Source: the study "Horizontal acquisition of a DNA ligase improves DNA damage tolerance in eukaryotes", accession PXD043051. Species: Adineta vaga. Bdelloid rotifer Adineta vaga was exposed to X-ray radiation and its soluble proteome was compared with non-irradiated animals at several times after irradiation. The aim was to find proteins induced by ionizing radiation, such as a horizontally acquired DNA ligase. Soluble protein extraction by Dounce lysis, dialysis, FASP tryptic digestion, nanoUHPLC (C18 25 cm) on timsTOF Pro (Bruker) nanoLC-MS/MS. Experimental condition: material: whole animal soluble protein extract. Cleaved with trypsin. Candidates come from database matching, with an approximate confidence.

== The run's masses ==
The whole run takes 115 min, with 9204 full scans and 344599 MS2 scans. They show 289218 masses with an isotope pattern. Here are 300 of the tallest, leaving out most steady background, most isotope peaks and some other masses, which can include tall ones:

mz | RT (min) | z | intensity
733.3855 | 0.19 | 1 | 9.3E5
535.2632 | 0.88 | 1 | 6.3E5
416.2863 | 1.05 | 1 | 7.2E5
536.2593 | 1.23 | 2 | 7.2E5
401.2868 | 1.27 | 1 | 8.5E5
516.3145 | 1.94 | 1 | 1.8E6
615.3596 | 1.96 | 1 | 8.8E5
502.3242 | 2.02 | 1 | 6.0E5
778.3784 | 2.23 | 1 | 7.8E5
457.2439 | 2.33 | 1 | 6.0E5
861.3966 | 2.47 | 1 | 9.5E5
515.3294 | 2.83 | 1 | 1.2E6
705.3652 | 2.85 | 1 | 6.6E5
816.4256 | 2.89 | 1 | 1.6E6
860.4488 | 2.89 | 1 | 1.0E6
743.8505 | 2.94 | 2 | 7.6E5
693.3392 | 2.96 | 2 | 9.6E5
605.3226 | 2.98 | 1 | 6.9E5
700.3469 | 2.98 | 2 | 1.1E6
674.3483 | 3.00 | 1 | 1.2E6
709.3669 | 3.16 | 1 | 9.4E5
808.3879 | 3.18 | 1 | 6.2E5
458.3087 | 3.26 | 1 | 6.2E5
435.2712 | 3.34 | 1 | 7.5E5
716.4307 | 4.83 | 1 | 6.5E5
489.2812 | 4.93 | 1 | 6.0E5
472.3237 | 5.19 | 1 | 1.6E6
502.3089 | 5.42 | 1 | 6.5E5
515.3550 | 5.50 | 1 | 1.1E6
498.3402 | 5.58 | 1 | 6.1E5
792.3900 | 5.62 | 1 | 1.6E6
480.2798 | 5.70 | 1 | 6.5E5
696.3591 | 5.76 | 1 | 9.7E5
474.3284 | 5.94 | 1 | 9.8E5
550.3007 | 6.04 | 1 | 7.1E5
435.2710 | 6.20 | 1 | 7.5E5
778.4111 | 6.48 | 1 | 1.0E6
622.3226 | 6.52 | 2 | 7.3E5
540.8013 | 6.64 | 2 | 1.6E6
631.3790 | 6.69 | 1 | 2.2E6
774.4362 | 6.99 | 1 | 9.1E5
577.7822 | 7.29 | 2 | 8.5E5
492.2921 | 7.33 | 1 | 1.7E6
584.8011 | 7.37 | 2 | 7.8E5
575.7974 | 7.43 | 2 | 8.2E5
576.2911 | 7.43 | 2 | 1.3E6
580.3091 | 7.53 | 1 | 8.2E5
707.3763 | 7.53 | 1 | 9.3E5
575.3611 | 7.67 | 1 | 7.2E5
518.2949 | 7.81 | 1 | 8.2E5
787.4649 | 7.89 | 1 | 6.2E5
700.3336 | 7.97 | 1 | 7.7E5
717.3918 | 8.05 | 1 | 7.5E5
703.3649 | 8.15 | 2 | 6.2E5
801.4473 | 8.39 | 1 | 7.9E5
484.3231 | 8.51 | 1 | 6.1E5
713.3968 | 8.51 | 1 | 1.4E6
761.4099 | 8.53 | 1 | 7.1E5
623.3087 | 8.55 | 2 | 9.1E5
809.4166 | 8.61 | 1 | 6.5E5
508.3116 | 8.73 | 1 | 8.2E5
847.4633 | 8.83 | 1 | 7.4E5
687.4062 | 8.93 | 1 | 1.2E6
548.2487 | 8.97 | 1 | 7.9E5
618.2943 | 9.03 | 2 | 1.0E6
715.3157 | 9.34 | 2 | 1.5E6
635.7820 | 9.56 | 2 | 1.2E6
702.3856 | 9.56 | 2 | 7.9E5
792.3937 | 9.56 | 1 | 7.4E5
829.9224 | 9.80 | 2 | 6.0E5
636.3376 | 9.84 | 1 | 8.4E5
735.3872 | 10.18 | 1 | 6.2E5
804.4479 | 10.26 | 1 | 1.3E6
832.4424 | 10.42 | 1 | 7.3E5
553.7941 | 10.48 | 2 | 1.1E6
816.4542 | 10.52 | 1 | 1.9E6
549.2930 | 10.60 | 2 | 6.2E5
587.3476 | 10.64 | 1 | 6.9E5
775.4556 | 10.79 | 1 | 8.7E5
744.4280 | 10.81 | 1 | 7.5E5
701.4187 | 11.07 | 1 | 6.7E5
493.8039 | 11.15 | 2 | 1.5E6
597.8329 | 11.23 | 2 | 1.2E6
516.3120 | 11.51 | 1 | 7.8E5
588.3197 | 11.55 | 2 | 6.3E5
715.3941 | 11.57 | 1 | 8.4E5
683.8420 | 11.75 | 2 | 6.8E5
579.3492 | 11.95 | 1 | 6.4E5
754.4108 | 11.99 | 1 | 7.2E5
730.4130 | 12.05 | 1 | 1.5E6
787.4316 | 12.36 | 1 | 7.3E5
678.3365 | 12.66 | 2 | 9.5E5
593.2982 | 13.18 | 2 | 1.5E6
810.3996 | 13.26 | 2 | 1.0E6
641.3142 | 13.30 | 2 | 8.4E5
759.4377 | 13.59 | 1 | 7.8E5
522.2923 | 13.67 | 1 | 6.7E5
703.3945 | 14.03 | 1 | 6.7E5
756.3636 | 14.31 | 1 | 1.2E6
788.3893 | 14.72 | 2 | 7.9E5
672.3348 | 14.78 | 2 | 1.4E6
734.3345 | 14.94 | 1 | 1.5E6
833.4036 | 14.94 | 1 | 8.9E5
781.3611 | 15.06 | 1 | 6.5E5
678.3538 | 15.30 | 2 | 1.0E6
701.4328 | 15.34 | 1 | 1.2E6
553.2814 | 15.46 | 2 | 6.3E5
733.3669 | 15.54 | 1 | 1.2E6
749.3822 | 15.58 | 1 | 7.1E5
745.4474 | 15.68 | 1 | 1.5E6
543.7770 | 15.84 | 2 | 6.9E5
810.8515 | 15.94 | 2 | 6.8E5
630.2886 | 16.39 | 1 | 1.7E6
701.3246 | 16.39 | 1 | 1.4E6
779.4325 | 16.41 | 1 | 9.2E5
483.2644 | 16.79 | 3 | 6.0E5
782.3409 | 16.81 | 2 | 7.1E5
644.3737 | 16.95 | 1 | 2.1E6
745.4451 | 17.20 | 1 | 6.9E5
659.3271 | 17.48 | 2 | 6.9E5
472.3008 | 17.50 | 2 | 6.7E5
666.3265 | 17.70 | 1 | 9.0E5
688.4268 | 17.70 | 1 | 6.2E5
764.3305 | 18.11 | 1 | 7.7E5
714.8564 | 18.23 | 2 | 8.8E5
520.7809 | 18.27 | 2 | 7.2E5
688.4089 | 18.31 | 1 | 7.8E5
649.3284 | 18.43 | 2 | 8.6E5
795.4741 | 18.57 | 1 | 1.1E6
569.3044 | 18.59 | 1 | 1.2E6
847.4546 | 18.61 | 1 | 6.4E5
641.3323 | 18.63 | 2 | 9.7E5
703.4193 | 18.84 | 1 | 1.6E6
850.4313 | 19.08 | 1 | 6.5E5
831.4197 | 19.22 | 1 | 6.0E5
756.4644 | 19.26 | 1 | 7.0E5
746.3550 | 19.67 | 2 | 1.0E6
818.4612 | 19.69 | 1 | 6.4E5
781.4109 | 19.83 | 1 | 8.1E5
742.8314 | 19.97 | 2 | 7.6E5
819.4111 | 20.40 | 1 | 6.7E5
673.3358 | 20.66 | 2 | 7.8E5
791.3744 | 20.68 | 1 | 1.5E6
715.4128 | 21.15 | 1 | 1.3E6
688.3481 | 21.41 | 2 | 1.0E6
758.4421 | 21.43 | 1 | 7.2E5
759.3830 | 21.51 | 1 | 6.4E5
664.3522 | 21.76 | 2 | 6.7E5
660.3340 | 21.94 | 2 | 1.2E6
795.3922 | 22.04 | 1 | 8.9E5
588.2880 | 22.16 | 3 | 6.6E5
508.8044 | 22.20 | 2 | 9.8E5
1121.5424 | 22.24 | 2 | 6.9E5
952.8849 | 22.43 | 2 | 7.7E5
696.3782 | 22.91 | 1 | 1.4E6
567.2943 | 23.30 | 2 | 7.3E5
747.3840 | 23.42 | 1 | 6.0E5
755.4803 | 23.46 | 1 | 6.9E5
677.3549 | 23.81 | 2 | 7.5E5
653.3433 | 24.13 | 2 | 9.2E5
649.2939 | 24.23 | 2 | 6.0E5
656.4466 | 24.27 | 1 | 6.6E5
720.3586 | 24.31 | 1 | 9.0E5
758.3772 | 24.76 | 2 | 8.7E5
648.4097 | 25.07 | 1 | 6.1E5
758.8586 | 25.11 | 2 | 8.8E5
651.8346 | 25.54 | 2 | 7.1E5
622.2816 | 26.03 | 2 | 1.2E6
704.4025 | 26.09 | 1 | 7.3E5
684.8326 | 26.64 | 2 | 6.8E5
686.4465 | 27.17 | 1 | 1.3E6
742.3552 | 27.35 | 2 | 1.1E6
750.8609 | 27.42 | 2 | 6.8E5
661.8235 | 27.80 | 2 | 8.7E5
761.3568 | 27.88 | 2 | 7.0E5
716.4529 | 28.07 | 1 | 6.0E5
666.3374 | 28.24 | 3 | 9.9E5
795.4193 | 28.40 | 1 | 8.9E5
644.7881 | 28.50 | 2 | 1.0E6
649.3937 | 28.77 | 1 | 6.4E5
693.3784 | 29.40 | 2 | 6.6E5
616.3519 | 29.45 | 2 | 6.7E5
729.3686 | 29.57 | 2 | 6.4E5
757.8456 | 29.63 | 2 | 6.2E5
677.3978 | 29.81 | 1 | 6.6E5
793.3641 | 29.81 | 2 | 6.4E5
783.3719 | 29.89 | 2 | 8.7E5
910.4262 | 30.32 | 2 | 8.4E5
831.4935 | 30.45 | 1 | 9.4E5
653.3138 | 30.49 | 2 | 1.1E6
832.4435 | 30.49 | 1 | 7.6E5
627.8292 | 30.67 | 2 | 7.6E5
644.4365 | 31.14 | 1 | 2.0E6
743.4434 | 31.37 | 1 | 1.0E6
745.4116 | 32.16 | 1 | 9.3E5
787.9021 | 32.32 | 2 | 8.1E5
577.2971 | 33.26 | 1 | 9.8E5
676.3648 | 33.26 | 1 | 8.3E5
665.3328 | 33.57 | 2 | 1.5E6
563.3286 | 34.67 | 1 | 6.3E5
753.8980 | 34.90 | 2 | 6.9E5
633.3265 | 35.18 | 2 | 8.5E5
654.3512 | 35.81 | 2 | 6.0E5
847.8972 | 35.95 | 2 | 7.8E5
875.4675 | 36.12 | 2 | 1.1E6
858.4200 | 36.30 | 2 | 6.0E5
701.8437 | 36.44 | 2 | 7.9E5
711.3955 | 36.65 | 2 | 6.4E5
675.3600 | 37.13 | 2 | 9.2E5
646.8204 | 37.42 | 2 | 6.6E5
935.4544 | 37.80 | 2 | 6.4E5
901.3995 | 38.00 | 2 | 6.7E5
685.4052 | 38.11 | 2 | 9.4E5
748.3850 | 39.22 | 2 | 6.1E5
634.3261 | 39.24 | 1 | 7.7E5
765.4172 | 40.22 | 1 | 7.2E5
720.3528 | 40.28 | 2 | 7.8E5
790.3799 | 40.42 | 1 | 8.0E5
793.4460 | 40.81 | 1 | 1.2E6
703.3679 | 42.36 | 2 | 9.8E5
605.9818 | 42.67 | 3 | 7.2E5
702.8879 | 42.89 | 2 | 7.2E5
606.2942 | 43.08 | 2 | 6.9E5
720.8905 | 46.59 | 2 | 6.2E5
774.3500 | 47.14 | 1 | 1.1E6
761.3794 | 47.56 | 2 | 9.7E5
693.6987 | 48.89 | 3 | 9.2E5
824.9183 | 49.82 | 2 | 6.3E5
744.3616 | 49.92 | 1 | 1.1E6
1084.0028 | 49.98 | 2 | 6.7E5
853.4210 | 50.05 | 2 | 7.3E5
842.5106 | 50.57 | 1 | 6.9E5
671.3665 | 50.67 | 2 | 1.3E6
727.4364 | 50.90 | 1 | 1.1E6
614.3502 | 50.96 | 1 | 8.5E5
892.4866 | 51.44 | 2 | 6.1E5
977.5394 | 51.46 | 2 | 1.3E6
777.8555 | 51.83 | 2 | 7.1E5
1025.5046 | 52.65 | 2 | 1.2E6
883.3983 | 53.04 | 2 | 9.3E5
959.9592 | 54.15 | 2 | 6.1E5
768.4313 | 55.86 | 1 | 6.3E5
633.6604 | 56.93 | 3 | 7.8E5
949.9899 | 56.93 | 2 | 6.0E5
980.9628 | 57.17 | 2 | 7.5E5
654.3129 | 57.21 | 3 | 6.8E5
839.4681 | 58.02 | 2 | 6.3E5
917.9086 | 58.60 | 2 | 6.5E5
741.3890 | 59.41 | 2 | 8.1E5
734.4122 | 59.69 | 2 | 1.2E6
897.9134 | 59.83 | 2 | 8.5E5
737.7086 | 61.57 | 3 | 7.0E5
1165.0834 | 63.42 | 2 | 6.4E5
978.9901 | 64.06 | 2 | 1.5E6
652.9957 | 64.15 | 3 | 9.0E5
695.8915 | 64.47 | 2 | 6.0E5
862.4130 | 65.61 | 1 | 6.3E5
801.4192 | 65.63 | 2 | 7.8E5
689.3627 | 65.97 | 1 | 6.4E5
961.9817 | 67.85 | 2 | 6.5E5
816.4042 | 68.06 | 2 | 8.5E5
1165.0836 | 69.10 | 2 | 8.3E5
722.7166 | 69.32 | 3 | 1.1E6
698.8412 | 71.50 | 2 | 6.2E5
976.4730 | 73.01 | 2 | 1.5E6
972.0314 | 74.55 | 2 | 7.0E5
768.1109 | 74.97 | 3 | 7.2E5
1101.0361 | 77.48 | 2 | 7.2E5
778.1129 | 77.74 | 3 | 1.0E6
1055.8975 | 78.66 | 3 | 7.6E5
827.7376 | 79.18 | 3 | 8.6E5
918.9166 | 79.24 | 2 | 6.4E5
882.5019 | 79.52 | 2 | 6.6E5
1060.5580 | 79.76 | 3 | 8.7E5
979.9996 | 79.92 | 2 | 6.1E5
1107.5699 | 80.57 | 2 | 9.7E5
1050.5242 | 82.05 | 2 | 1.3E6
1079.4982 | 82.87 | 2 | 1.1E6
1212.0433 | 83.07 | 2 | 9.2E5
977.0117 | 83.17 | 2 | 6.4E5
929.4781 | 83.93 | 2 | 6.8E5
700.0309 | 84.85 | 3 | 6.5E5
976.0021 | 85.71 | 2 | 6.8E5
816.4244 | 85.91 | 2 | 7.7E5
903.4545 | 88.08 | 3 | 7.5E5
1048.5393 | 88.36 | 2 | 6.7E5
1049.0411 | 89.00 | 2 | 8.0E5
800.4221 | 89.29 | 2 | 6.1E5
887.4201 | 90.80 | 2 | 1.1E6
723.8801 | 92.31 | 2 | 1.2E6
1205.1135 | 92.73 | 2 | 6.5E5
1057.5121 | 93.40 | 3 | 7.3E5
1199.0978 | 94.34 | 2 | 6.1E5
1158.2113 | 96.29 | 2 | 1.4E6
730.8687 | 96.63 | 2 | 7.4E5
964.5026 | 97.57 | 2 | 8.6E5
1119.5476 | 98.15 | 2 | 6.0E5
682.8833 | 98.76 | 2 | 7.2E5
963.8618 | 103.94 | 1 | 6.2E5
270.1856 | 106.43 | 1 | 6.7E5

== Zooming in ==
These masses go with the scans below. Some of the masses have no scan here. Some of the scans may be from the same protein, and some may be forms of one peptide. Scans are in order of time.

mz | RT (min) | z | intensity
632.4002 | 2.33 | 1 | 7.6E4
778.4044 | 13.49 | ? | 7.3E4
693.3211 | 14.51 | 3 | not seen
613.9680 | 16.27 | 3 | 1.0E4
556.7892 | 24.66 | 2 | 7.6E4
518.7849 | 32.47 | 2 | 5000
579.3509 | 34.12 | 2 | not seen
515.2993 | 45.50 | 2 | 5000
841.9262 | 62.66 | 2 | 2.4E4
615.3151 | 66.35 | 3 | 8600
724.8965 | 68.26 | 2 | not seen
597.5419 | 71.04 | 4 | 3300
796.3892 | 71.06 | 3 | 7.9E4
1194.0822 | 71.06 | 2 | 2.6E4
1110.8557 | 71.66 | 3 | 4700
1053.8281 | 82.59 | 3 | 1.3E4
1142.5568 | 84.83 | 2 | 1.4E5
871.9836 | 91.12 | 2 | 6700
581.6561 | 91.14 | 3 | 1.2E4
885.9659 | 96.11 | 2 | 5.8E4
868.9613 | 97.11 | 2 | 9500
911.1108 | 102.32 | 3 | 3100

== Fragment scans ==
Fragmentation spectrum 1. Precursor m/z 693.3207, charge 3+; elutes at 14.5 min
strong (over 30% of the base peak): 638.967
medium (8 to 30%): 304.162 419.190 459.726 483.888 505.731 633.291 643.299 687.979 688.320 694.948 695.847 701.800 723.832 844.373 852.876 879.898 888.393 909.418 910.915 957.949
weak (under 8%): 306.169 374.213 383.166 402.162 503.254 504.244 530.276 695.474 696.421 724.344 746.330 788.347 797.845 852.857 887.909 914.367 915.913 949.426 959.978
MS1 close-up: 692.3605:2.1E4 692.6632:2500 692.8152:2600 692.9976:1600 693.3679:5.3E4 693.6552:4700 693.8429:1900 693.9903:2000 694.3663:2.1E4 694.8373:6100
Peak assignments:
304.162 y2
374.213 b3
402.162 y3-NH3
419.190 y3
503.254 b4
638.967 y15^3
723.832 y11^2
746.330 b6
788.347 y12^2
844.373 y13-NH3^2
852.876 y13^2
887.909 b14^2
909.418 y14^2
949.426 y15-NH3^2
957.949 y15^2
ID: YPLEENQREN[+0.9840]QKEDER
Chance of being right: 30%
Also possible: YPLEENQ[+0.9840]RENQKEDER (prob. 25%); YPLEENQRENQ[+0.9840]KEDER (prob. 20%); YPLEEN[+0.9840]QRENQKEDER (prob. 15%)
Localization is not certain.

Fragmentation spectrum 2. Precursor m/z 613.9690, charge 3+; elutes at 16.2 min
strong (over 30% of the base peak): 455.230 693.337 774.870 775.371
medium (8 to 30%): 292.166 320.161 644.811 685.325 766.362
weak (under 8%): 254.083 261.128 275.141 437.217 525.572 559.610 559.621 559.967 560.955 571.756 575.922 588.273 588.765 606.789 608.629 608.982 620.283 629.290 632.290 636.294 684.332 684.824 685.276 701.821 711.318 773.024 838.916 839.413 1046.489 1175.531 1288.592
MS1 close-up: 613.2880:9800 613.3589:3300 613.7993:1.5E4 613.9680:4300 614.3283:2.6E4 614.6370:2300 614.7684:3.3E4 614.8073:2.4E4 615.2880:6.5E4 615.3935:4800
Peak assignments:
275.141 b2-NH3
292.166 b2
437.217 b3-H2O
455.230 b3
559.610 y13^3
588.273 y9^2
636.294 y10-NH3^2
644.811 y10^2
684.332 y11-H2O^2
684.824 y11-NH3^2
685.325 y11-NH3^2+i
693.337 y11^2
766.362 y12-NH3^2
774.870 y12^2
775.371 y12^2+i
838.916 y13^2
839.413 y13^2+i
1046.489 y8
1175.531 y9
ID: YKYPLEENQRENQ[+0.9840]K
Chance of being right: 25%
Also possible: YKYPLEEN[+0.9840]QRENQK (prob. 25%); YKYPLEENQ[+0.9840]RENQK (prob. 20%); YKYPLEENQREN[+0.9840]QK (prob. 15%)
Localization is not certain.

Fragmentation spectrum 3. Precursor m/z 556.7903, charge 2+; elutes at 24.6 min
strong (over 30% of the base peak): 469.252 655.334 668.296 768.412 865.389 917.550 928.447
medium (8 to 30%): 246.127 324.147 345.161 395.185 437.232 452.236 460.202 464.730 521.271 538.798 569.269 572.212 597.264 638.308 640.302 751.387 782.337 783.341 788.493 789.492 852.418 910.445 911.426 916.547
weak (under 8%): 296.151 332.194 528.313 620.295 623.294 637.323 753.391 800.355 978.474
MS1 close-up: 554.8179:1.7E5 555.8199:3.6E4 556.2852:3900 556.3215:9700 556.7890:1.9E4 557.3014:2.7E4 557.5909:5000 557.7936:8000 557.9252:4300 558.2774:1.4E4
Peak assignments:
296.151 int(WH-CO)
324.147 int(WH)
332.194 y3
345.161 b3
395.185 int(WHA)
437.232 int(IWH)
460.202 int(C[+57.0215]IW)
464.730 y7^2
469.252 y4
521.271 y8^2
597.264 int(C[+57.0215]IWH)
638.308 y5-NH3
655.334 y5
751.387 y6-NH3
768.412 y6
852.418 b7
911.426 y7-NH3
928.447 y7
ID: AIC[+57.0215]IWHANK
Chance of being right: 99%

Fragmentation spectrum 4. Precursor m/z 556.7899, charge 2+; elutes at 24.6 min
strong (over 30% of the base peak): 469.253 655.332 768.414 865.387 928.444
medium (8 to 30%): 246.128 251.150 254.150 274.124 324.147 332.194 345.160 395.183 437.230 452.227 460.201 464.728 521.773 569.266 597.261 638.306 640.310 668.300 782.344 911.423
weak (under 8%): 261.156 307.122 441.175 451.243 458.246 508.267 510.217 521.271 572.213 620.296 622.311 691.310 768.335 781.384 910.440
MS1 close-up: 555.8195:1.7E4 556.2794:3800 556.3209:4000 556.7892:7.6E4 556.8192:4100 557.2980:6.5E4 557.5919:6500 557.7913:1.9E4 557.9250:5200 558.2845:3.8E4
Same precursor as scan 3 and at about the same time. Recurring here: scan 3's b3, y3, y4, y5, y6, y7, y7^2 and y8^2.
Peak assignments:
246.128 int(IC[+57.0215]-CO)
261.156 y2
274.124 int(IC[+57.0215])
324.147 int(WH)
332.194 y3
345.160 b3
395.183 int(WHA)
437.230 int(IWH)
451.243 y4-H2O
452.227 y4-NH3
458.246 b4
460.201 int(C[+57.0215]IW)
464.728 y7^2
469.253 y4
508.267 int(IWHA)
521.271 y8^2
597.261 int(C[+57.0215]IWH)
638.306 y5-NH3
655.332 y5
768.414 y6
781.384 b6
911.423 y7-NH3
928.444 y7
ID: AIC[+57.0215]IWHANK
Chance of being right: 99%

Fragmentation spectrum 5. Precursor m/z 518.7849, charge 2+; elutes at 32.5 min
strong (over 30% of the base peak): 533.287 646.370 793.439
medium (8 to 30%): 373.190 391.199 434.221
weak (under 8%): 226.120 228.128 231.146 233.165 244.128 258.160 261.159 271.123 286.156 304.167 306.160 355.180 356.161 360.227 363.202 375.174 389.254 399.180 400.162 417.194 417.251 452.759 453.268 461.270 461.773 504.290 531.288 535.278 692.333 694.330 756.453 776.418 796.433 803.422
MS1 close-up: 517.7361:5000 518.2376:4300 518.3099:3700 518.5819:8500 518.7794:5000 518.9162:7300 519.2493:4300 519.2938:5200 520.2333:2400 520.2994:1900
Peak assignments:
226.120 b2-H2O
233.165 int(FL-CO)
244.128 b2
261.159 int(FL)
306.160 y2
360.227 int(FLV)
363.202 a3
373.190 b3-H2O
389.254 int(KFL)
391.199 b3
417.194 y3-NH3
434.221 y3
452.759 y7-NH3^2
461.270 y7^2
461.773 y7^2+i
504.290 b4
533.287 y4
646.370 y5
776.418 y6-NH3
793.439 y6
ID: DKFLVQMR
Chance of being right: 99%

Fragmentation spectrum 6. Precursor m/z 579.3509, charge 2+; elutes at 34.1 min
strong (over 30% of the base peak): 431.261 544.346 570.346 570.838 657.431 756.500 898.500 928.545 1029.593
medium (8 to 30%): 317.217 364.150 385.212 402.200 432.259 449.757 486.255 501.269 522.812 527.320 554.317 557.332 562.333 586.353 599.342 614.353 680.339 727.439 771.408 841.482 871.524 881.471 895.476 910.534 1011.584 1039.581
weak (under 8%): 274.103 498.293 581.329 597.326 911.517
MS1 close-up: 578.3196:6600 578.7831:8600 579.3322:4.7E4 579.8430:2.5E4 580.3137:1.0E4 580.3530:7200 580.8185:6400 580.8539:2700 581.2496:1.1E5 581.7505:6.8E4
Peak assignments:
274.103 int(TGD)
317.217 y3
385.212 int(GDVL)
402.200 b4
431.261 y4
449.757 b9^2
501.269 b5
527.320 y5-NH3
544.346 y5
570.346 p-H2O^2
570.838 p-NH3^2
586.353 a6
597.326 b6-NH3
614.353 b6
657.431 y6
727.439 b7
756.500 y7
841.482 b8
871.524 y8
881.471 b9-NH3
898.500 b9
910.534 y9-H2O
911.517 y9-NH3
928.545 y9
1011.584 b10
1029.593 y10
ID: KTGDVLLNGLK
Chance of being right: 99%

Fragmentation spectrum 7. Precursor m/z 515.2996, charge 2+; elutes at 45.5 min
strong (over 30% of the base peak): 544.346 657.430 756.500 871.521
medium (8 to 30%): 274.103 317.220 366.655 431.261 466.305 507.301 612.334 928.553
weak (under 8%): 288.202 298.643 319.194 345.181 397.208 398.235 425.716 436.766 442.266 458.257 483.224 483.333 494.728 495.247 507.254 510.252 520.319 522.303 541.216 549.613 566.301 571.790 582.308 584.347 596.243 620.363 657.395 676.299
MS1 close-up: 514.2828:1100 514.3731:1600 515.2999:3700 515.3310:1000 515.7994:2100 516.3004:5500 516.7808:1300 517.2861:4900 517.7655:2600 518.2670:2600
Compared with scan 6, this peptide measures about 128.10 Da lighter. Recurring here: scan 6's y3, y4, y5, y6, y7, y8 and y9. Shifted by that mass: that scan's b4 to 274.103 (b3 here).
Peak assignments:
274.103 b3
317.220 y3
431.261 y4
544.346 y5
657.430 y6
756.500 y7
871.521 y8
928.553 y9
ID: TGDVLLNGLK
Chance of being right: 99%

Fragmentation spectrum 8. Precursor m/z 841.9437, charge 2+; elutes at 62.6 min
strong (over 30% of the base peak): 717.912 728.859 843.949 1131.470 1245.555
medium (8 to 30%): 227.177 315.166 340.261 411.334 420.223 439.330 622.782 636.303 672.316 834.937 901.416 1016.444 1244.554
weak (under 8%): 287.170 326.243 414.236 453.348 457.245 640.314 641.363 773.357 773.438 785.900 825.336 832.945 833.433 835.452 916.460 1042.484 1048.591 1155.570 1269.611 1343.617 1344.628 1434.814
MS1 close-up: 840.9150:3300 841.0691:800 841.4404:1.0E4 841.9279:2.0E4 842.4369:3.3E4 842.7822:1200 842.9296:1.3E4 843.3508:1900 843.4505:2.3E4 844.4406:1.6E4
Peak assignments:
227.177 b2
326.243 int(LLV)
340.261 b3
411.334 a4
420.223 y3
439.330 b4
622.782 y10^2
636.303 y5
672.316 y11^2
728.859 y12^2
773.357 y6
832.945 p-H2O^2
833.433 p-NH3^2
901.416 y7
1016.444 y8
1131.470 y9
1244.554 y10
1245.555 y10+i
1343.617 y11
1344.628 y11+i
ID: LLLVIDDQHTDWSK
Chance of being right: 99%

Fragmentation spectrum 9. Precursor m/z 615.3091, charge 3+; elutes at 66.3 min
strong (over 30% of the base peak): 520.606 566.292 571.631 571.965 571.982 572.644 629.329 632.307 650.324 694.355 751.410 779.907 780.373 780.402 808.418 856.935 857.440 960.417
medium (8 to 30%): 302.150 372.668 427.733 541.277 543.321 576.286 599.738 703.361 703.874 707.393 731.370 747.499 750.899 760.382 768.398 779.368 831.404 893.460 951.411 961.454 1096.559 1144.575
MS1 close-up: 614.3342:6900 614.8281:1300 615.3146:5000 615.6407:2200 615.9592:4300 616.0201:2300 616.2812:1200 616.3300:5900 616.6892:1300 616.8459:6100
Peak assignments:
302.150 int(PGF)
566.292 y4
571.631 y15^3
571.965 y15^3+i
629.329 y10^2
694.355 y5
731.370 y12^2
779.907 y13^2
780.402 y13^2+i
808.418 y14^2
831.404 y6
856.935 y15^2
857.440 y15^2+i
1144.575 y9
ID: MPGPGFILAEHQDYLR
Chance of being right: 99%

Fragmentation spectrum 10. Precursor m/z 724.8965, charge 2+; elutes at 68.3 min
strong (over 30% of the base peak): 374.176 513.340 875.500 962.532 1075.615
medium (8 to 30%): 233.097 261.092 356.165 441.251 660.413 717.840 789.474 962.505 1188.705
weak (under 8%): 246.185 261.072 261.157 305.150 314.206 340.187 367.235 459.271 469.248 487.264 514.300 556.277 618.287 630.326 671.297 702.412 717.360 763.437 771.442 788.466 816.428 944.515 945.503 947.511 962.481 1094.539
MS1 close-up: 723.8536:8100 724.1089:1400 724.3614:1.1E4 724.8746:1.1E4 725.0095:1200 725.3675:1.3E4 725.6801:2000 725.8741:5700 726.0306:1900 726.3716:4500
Peak assignments:
233.097 a2
246.185 y2
261.092 b2
356.165 b3-H2O
367.235 int(PAVV)
374.176 b3
513.340 y5
660.413 y6
771.442 y7-NH3
788.466 y7
1075.615 y10
1188.705 y11
ID: EMLVSTQFPAVVK
Chance of being right: 85%
Also possible: EMLVTSQFPAVVK (prob. 15%)
The peaks leave doubt about the order of one residue pair.

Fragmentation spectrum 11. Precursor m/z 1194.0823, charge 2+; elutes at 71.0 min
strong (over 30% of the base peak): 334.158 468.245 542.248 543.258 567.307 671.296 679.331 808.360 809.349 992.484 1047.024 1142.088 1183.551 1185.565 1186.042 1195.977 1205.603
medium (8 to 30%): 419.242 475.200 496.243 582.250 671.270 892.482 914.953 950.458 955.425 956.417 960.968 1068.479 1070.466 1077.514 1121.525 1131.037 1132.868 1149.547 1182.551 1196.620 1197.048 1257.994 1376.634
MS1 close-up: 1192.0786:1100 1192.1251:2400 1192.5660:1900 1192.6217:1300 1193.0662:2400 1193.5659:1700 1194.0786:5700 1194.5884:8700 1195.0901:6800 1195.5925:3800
Peak assignments:
334.158 b2
468.245 y4
542.248 b4
567.307 y5
671.296 b5
808.360 b6
892.482 y8
914.953 y16-NH3^2
955.425 b7
1077.514 b18^2
1182.551 b9
1185.565 p-NH3^2
1205.603 y11
ID: FWAHEHFNLPESPDLVSFSK
Chance of being right: 99%

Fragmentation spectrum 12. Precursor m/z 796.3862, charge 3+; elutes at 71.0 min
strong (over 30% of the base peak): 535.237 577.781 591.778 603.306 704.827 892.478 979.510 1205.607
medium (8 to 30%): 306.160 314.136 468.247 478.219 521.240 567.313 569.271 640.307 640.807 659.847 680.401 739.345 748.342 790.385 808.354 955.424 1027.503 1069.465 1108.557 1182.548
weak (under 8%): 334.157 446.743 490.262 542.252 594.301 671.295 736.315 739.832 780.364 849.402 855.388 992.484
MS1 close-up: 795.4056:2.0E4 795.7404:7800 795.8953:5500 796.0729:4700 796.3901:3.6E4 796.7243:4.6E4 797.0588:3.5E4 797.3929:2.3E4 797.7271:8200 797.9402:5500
The same neutral mass as scan 11, in a different charge state and at about the same time. Shared peaks include that scan's b5, b6, b7, b9, y4, y5, y8 and y11.
Peak assignments:
306.160 a2
314.136 int(PES)
334.157 b2
446.743 y8^2
468.247 y4
478.219 b7^2
490.262 y9^2
535.237 b8^2
542.252 b4
567.313 y5
591.778 b9^2
594.301 y11-H2O^2
603.306 y11^2
640.307 b10^2
640.807 b10^2+i
659.847 y12^2
671.295 b5
680.401 y6
704.827 b11^2
739.832 b12-NH3^2
748.342 b12^2
780.364 a6
790.385 p-H2O^3
808.354 b6
892.478 y8
955.424 b7
979.510 y9
1027.503 y18^2
1069.465 b8
1108.557 y10
1182.548 b9
1205.607 y11
ID: FWAHEHFNLPESPDLVSFSK
Chance of being right: 99%

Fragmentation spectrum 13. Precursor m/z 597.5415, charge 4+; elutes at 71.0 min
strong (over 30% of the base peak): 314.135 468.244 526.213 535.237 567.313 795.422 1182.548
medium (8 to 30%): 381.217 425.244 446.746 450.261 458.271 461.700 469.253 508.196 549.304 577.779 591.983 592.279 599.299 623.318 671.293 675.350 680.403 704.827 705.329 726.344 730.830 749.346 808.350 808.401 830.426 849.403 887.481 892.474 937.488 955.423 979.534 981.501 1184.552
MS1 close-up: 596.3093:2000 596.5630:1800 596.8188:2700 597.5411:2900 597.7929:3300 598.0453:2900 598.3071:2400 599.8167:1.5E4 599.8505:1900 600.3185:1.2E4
The same neutral mass as scan 12, in a different charge state and at about the same time. Recurring here: scan 12's b8^2, b9, b11^2, y4, y5, y6, y8 and y8^2.
Peak assignments:
314.135 int(PES)
381.217 y3
446.746 y8^2
468.244 y4
526.213 int(PESPD)
535.237 b8^2
549.304 y5-H2O
567.313 y5
671.293 b5
680.403 y6
704.827 b11^2
705.329 b11^2+i
795.422 y7
808.350 b6
892.474 y8
955.423 b7
1182.548 b9
ID: FWAHEHFNLPESPDLVSFSK
Chance of being right: 99%

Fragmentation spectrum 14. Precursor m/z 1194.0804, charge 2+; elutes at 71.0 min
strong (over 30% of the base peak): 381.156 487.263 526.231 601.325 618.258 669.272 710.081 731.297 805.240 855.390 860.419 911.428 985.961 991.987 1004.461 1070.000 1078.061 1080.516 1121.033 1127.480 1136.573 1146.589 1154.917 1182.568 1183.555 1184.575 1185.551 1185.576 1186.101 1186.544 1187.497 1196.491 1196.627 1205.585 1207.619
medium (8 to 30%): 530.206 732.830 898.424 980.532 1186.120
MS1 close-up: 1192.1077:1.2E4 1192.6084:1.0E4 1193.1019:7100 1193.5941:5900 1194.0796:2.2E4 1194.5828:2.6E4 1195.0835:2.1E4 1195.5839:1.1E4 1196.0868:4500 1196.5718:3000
Peak assignments:
991.987 y17^2
1121.033 b19^2
1182.568 b9
1185.551 p-NH3^2
1205.585 y11
ID: FWAHEHFNLPESPDLVSFSK
Chance of being right: 60%
Also possible: KSASLNSPANSENRPTADELER selected as M+1 (prob. 5%); none of these (prob. 35%)
More than one sequence is compatible with the scan.

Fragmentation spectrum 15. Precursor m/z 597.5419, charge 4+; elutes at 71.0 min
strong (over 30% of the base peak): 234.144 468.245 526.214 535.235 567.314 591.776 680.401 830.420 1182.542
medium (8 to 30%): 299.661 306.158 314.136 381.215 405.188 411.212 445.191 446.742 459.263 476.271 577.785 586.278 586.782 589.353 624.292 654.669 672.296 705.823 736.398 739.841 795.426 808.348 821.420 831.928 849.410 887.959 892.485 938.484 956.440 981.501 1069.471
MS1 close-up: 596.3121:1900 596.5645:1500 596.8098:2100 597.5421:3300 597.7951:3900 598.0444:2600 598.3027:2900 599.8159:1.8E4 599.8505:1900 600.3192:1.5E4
The same precursor as scan 13 and at about the same time. Shared peaks include scan 13's b9, y3, y4, y5, y6, y7, y8 and y8^2.
Peak assignments:
234.144 y2
306.158 a2
314.136 int(PES)
381.215 y3
405.188 b3
446.742 y8^2
468.245 y4
526.214 int(PESPD)
535.235 b8^2
567.314 y5
591.776 b9^2
680.401 y6
739.841 b12-NH3^2
795.426 y7
808.348 b6
892.485 y8
1069.471 b8
1182.542 b9
ID: FWAHEHFNLPESPDLVSFSK
Chance of being right: 99%

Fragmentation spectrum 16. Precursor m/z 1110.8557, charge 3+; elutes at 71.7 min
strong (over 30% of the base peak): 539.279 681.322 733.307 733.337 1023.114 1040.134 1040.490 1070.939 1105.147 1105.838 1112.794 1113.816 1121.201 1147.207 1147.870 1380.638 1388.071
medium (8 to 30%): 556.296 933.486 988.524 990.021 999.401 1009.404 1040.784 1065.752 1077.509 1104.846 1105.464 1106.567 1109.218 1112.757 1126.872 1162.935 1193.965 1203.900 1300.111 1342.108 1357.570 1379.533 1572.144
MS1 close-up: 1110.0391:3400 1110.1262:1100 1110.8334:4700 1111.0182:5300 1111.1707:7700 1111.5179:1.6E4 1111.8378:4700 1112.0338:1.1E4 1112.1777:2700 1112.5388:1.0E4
Peak assignments:
733.337 b6
933.486 y17^2
988.524 y18-H2O^2
1040.134 y27^3
1104.846 p-H2O^3
1300.111 b23^2
ID: VISSWC[+57.0215]NC[+57.0215]ESNQPTVADLHSLVTSNELNR
Chance of being right: 60%
Also possible: none of these (prob. 40%)

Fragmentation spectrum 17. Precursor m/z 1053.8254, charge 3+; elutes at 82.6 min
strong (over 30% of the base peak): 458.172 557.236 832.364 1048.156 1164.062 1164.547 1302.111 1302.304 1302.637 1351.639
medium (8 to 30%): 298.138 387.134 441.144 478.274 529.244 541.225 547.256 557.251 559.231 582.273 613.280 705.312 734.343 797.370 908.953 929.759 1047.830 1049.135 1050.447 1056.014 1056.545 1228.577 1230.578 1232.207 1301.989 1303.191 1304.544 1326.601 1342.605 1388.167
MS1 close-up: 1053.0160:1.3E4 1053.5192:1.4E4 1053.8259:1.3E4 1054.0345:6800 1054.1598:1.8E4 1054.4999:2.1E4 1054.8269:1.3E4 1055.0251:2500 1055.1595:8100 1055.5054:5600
Peak assignments: no ion series assigned
ID: no confident match

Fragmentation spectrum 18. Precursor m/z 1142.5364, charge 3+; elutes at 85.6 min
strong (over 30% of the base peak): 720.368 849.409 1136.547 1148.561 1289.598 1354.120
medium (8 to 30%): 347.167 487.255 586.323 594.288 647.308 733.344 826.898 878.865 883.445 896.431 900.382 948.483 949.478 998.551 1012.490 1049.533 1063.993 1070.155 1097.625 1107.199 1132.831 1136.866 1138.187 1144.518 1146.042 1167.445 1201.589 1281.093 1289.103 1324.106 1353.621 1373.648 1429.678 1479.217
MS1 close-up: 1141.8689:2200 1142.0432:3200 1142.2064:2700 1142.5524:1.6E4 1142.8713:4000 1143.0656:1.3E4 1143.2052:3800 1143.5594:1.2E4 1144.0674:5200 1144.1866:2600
Peak assignments:
347.167 y3
720.368 y6
826.898 b15^2
849.409 y7
883.445 b16^2
948.483 y8
949.478 y8+i
1049.533 y9
1063.993 b19^2
1136.547 y10
1136.866 p-NH3^3
1289.103 b23^2
1289.598 b23^2+i
1353.621 b24^2
ID: IDNPHDFQDLTSVVAISNC[+57.0215]YSTVEPYIDGR
Chance of being right: 90%

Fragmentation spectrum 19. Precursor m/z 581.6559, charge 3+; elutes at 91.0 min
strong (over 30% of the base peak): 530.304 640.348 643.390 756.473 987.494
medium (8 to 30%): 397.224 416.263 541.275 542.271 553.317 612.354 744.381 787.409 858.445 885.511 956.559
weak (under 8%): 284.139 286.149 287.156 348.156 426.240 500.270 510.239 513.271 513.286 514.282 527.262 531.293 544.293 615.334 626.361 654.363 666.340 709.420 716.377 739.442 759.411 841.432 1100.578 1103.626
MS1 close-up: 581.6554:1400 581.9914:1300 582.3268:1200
Peak assignments:
284.139 int(PW)
286.149 y2-NH3
348.156 int(FAE)
397.224 int(PWI)
416.263 y3
510.239 b4-NH3
513.271 y4-NH3
527.262 b4
530.304 y4
542.271 b9-NH3^2
544.293 int(PWIF)
612.354 a5
615.334 int(PWIFA)
626.361 y5-NH3
640.348 b5
643.390 y5
739.442 y6-NH3
756.473 y6
787.409 b6
841.432 b7-NH3
858.445 b7
885.511 y7
956.559 y8
987.494 b8
1100.578 b9
1103.626 y9
ID: DKPWIFAELLNIQR
Chance of being right: 99%

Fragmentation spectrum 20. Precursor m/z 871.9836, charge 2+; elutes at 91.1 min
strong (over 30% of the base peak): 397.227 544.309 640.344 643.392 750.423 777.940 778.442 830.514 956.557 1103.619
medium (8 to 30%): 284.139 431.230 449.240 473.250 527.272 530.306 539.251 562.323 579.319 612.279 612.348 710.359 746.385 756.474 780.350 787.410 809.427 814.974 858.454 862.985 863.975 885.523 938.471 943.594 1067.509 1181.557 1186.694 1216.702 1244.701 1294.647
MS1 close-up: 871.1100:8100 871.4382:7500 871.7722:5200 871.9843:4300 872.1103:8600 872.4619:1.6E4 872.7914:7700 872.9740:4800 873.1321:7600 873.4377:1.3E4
Same neutral mass as scan 19, in a different charge state and at about the same time. Recurring here: scan 19's b6, b7, y4, y5, y6, y7, y8 and y9.
Peak assignments:
284.139 int(PW)
397.227 int(PWI)
527.272 b4
530.306 y4
612.348 a5
640.344 b5
643.392 y5
750.423 y12^2
756.474 y6
787.410 b6
858.454 b7
862.985 p-H2O^2
885.523 y7
956.557 y8
1103.619 y9
1216.702 y10
ID: DKPWIFAELLNIQR
Chance of being right: 99%

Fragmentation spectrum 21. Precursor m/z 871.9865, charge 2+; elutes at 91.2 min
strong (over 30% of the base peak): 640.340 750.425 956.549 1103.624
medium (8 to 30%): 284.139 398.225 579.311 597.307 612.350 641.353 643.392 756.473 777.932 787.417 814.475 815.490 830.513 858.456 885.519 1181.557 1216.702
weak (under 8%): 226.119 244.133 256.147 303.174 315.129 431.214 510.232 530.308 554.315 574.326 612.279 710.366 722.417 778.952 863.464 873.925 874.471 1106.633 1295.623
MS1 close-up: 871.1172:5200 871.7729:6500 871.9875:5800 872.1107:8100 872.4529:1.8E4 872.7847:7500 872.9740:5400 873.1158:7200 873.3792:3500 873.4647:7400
The same precursor as scan 20 and at about the same time. Recurring here: that scan's y4, y5, y6, y7, y8, y9, y10 and y12^2.
Peak assignments:
226.119 b2-H2O
244.133 b2
256.147 int(PW-CO)
284.139 int(PW)
303.174 y2
510.232 b4-NH3
530.308 y4
612.350 a5
640.340 b5
643.392 y5
750.425 y12^2
756.473 y6
787.417 b6
814.475 y13^2
858.456 b7
863.464 p-NH3^2
885.519 y7
956.549 y8
1103.624 y9
1216.702 y10
ID: DKPWIFAELLNIQR
Chance of being right: 99%

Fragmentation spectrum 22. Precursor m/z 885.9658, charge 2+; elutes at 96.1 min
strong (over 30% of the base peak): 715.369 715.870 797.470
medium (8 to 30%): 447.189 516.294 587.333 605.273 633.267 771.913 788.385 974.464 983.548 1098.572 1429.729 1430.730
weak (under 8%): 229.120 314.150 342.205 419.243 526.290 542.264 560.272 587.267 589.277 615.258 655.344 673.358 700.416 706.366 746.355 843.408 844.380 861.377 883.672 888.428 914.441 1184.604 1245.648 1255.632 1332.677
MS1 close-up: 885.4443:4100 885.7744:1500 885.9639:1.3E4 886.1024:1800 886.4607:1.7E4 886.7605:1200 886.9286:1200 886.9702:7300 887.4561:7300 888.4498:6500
Peak assignments:
229.120 b2
342.205 b3
419.243 y3
447.189 int(PSFD)
516.294 y4
526.290 b5
587.333 y5
633.267 int(PSFDW)
655.344 b6-H2O
673.358 b6
700.416 y6
706.366 y12-H2O^2
715.369 y12^2
715.870 y12^2+i
771.913 y13^2
788.385 b7
797.470 y7
974.464 b8
983.548 y8
1098.572 y9
1184.604 b10
1245.648 y10
1255.632 b11
1332.677 y11
1429.729 y12
1430.730 y12+i
ID: LDIPSFDWPIAPFPR
Chance of being right: 65%
Also possible: IDIPSFDWPIAPFPR (prob. 35%)
I/L variants: identical fragment masses.

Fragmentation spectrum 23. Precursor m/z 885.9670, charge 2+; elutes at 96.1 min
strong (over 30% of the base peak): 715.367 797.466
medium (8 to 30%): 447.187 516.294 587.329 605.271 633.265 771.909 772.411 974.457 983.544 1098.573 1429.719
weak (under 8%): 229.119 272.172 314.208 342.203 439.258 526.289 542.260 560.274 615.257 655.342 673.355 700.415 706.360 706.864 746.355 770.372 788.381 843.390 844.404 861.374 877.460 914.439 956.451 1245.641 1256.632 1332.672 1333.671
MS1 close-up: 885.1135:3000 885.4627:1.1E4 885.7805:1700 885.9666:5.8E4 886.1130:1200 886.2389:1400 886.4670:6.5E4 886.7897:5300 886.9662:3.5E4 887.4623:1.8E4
Peak assignments:
229.119 b2
272.172 y2
314.208 a3
342.203 b3
439.258 b4
447.187 int(PSFD)
516.294 y4
526.289 b5
587.329 y5
633.265 int(PSFDW)
655.342 b6-H2O
673.355 b6
700.415 y6
706.360 y12-H2O^2
706.864 y12-H2O^2+i
715.367 y12^2
770.372 b7-H2O
771.909 y13^2
772.411 y13^2+i
788.381 b7
797.466 y7
877.460 p-NH3^2
956.451 b8-H2O
974.457 b8
983.544 y8
1098.573 y9
1245.641 y10
1332.672 y11
1333.671 y11+i
1429.719 y12
ID: LDIPSFDWPIAPFPR
Chance of being right: 65%
Also possible: IDIPSFDWPIAPFPR (prob. 35%)
I/L variants: identical fragment masses.

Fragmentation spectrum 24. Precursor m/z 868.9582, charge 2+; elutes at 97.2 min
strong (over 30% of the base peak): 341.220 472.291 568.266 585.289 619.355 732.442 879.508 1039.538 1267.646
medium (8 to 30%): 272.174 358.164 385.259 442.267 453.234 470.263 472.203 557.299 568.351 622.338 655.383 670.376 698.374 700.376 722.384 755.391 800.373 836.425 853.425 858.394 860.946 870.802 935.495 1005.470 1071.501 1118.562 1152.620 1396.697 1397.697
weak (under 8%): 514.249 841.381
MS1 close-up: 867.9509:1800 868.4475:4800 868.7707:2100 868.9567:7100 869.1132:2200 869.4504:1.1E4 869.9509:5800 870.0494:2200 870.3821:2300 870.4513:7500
Peak assignments:
272.174 y2
341.220 b3
358.164 int(LED)
385.259 y3
442.267 a4
453.234 b4-NH3
470.263 b4
472.203 int(NLED)
472.291 y4
568.266 b5-NH3
585.289 b5
619.355 y5
670.376 a6
698.374 b6
732.442 y6
755.391 y12^2
841.381 b7-NH3
858.394 b7
879.508 y7
1005.470 b8
1039.538 y8
1118.562 b9
1152.620 y9
1267.646 y10
1396.697 y11
1397.697 y11+i
ID: LNLEDIC[+57.0215]FIFSLPR
Chance of being right: 99%

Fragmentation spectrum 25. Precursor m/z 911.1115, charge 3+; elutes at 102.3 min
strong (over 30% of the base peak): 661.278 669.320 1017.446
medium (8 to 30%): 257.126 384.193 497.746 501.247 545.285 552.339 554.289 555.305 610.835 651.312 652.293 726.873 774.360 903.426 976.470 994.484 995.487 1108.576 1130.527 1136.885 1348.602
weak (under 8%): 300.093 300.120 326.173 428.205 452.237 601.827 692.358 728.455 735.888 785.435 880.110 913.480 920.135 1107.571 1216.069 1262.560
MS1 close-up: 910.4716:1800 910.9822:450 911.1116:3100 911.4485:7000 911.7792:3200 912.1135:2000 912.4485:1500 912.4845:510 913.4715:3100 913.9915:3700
Peak assignments:
257.126 b2
300.120 int(PSD)
326.173 int(DIP)
501.247 y3
552.339 int(PIDII)
651.312 b6-H2O
652.293 b6-NH3
661.278 y4
669.320 b6
774.360 y5
976.470 b9-H2O
994.484 b9
1017.446 y7
1107.571 b10
1130.527 y8
1348.602 y10
ID: QQPSDIPIDIIYSMIDQIC[+57.0215]YYR
Chance of being right: 90%

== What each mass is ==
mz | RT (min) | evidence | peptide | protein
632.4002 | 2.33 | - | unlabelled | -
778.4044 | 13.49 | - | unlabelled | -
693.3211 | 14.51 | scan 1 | YPLEENQREN[+0.9840]QKEDER (site uncertain) | (S)-3-amino-2-methylpropionate transaminase (A0A814UDM1)
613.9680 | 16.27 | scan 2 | YKYPLEENQRENQ[+0.9840]K (site uncertain) | (S)-3-amino-2-methylpropionate transaminase (A0A814UDM1)
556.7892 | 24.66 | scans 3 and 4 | AIC[+57.0215]IWHANK | (S)-3-amino-2-methylpropionate transaminase (A0A814UDM1)
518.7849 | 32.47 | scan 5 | DKFLVQMR | (S)-3-amino-2-methylpropionate transaminase (A0A814UDM1)
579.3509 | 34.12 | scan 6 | KTGDVLLNGLK | (S)-3-amino-2-methylpropionate transaminase (A0A814UDM1)
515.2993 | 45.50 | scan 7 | TGDVLLNGLK | (S)-3-amino-2-methylpropionate transaminase (A0A814UDM1)
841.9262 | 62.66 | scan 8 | LLLVIDDQHTDWSK | Synapsin (A0A813REZ8)
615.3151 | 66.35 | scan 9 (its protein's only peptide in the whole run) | MPGPGFILAEHQDYLR | CCHC-type domain-containing protein (A0A814RJA9) (rests on one peptide)
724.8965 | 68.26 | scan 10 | EMLVSTQFPAVVK | Synapsin (A0A813REZ8)
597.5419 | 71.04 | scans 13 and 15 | FWAHEHFNLPESPDLVSFSK | (S)-3-amino-2-methylpropionate transaminase (A0A814UDM1)
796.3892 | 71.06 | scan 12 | FWAHEHFNLPESPDLVSFSK | (S)-3-amino-2-methylpropionate transaminase (A0A814UDM1)
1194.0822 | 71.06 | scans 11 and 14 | FWAHEHFNLPESPDLVSFSK | (S)-3-amino-2-methylpropionate transaminase (A0A814UDM1)
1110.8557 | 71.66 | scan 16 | VISSWC[+57.0215]NC[+57.0215]ESNQPTVADLHSLVTSNELNR (uncertain) | Death domain-containing protein (A0A814CXD3), if the peptide is right
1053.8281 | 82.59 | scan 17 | unlabelled | -
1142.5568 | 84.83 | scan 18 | IDNPHDFQDLTSVVAISNC[+57.0215]YSTVEPYIDGR | Synapsin (A0A813REZ8)
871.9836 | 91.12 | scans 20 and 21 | DKPWIFAELLNIQR | Synapsin (A0A813REZ8)
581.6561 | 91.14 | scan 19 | DKPWIFAELLNIQR | Synapsin (A0A813REZ8)
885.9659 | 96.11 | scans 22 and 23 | LDIPSFDWPIAPFPR (I or L uncertain) | (S)-3-amino-2-methylpropionate transaminase (A0A814UDM1)
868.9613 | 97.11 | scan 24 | LNLEDIC[+57.0215]FIFSLPR | Death domain-containing protein (A0A814CXD3)
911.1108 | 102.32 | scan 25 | QQPSDIPIDIIYSMIDQIC[+57.0215]YYR | Death domain-containing protein (A0A814CXD3)

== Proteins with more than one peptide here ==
- Scans 1, 2, 3, 4, 5, 6, 7, 11, 12, 13, 15, 22 and 23: 8 peptides of (S)-3-amino-2-methylpropionate transaminase (BJG266_LOCUS5102, A0A814UDM1, Adineta steineri). These scans cover residues 162-170, 224-256, 326-345, 398-408 and 439-446 of its 487 residues. Scan 14 may belong here too.
- Scans 8, 10, 18, 19, 20 and 21: 4 peptides of Synapsin (XAT740_LOCUS1926, A0A813REZ8, Adineta ricciae). These scans cover residues 124-137, 231-244, 264-276 and 289-318 of its 593 residues.
- Scans 24 and 25: 2 peptides of Death domain-containing protein (EDS130_LOCUS12307, A0A814CXD3, Adineta ricciae). These scans cover residues 78-99 and 191-204 of its 495 residues. Scan 16 may belong here too.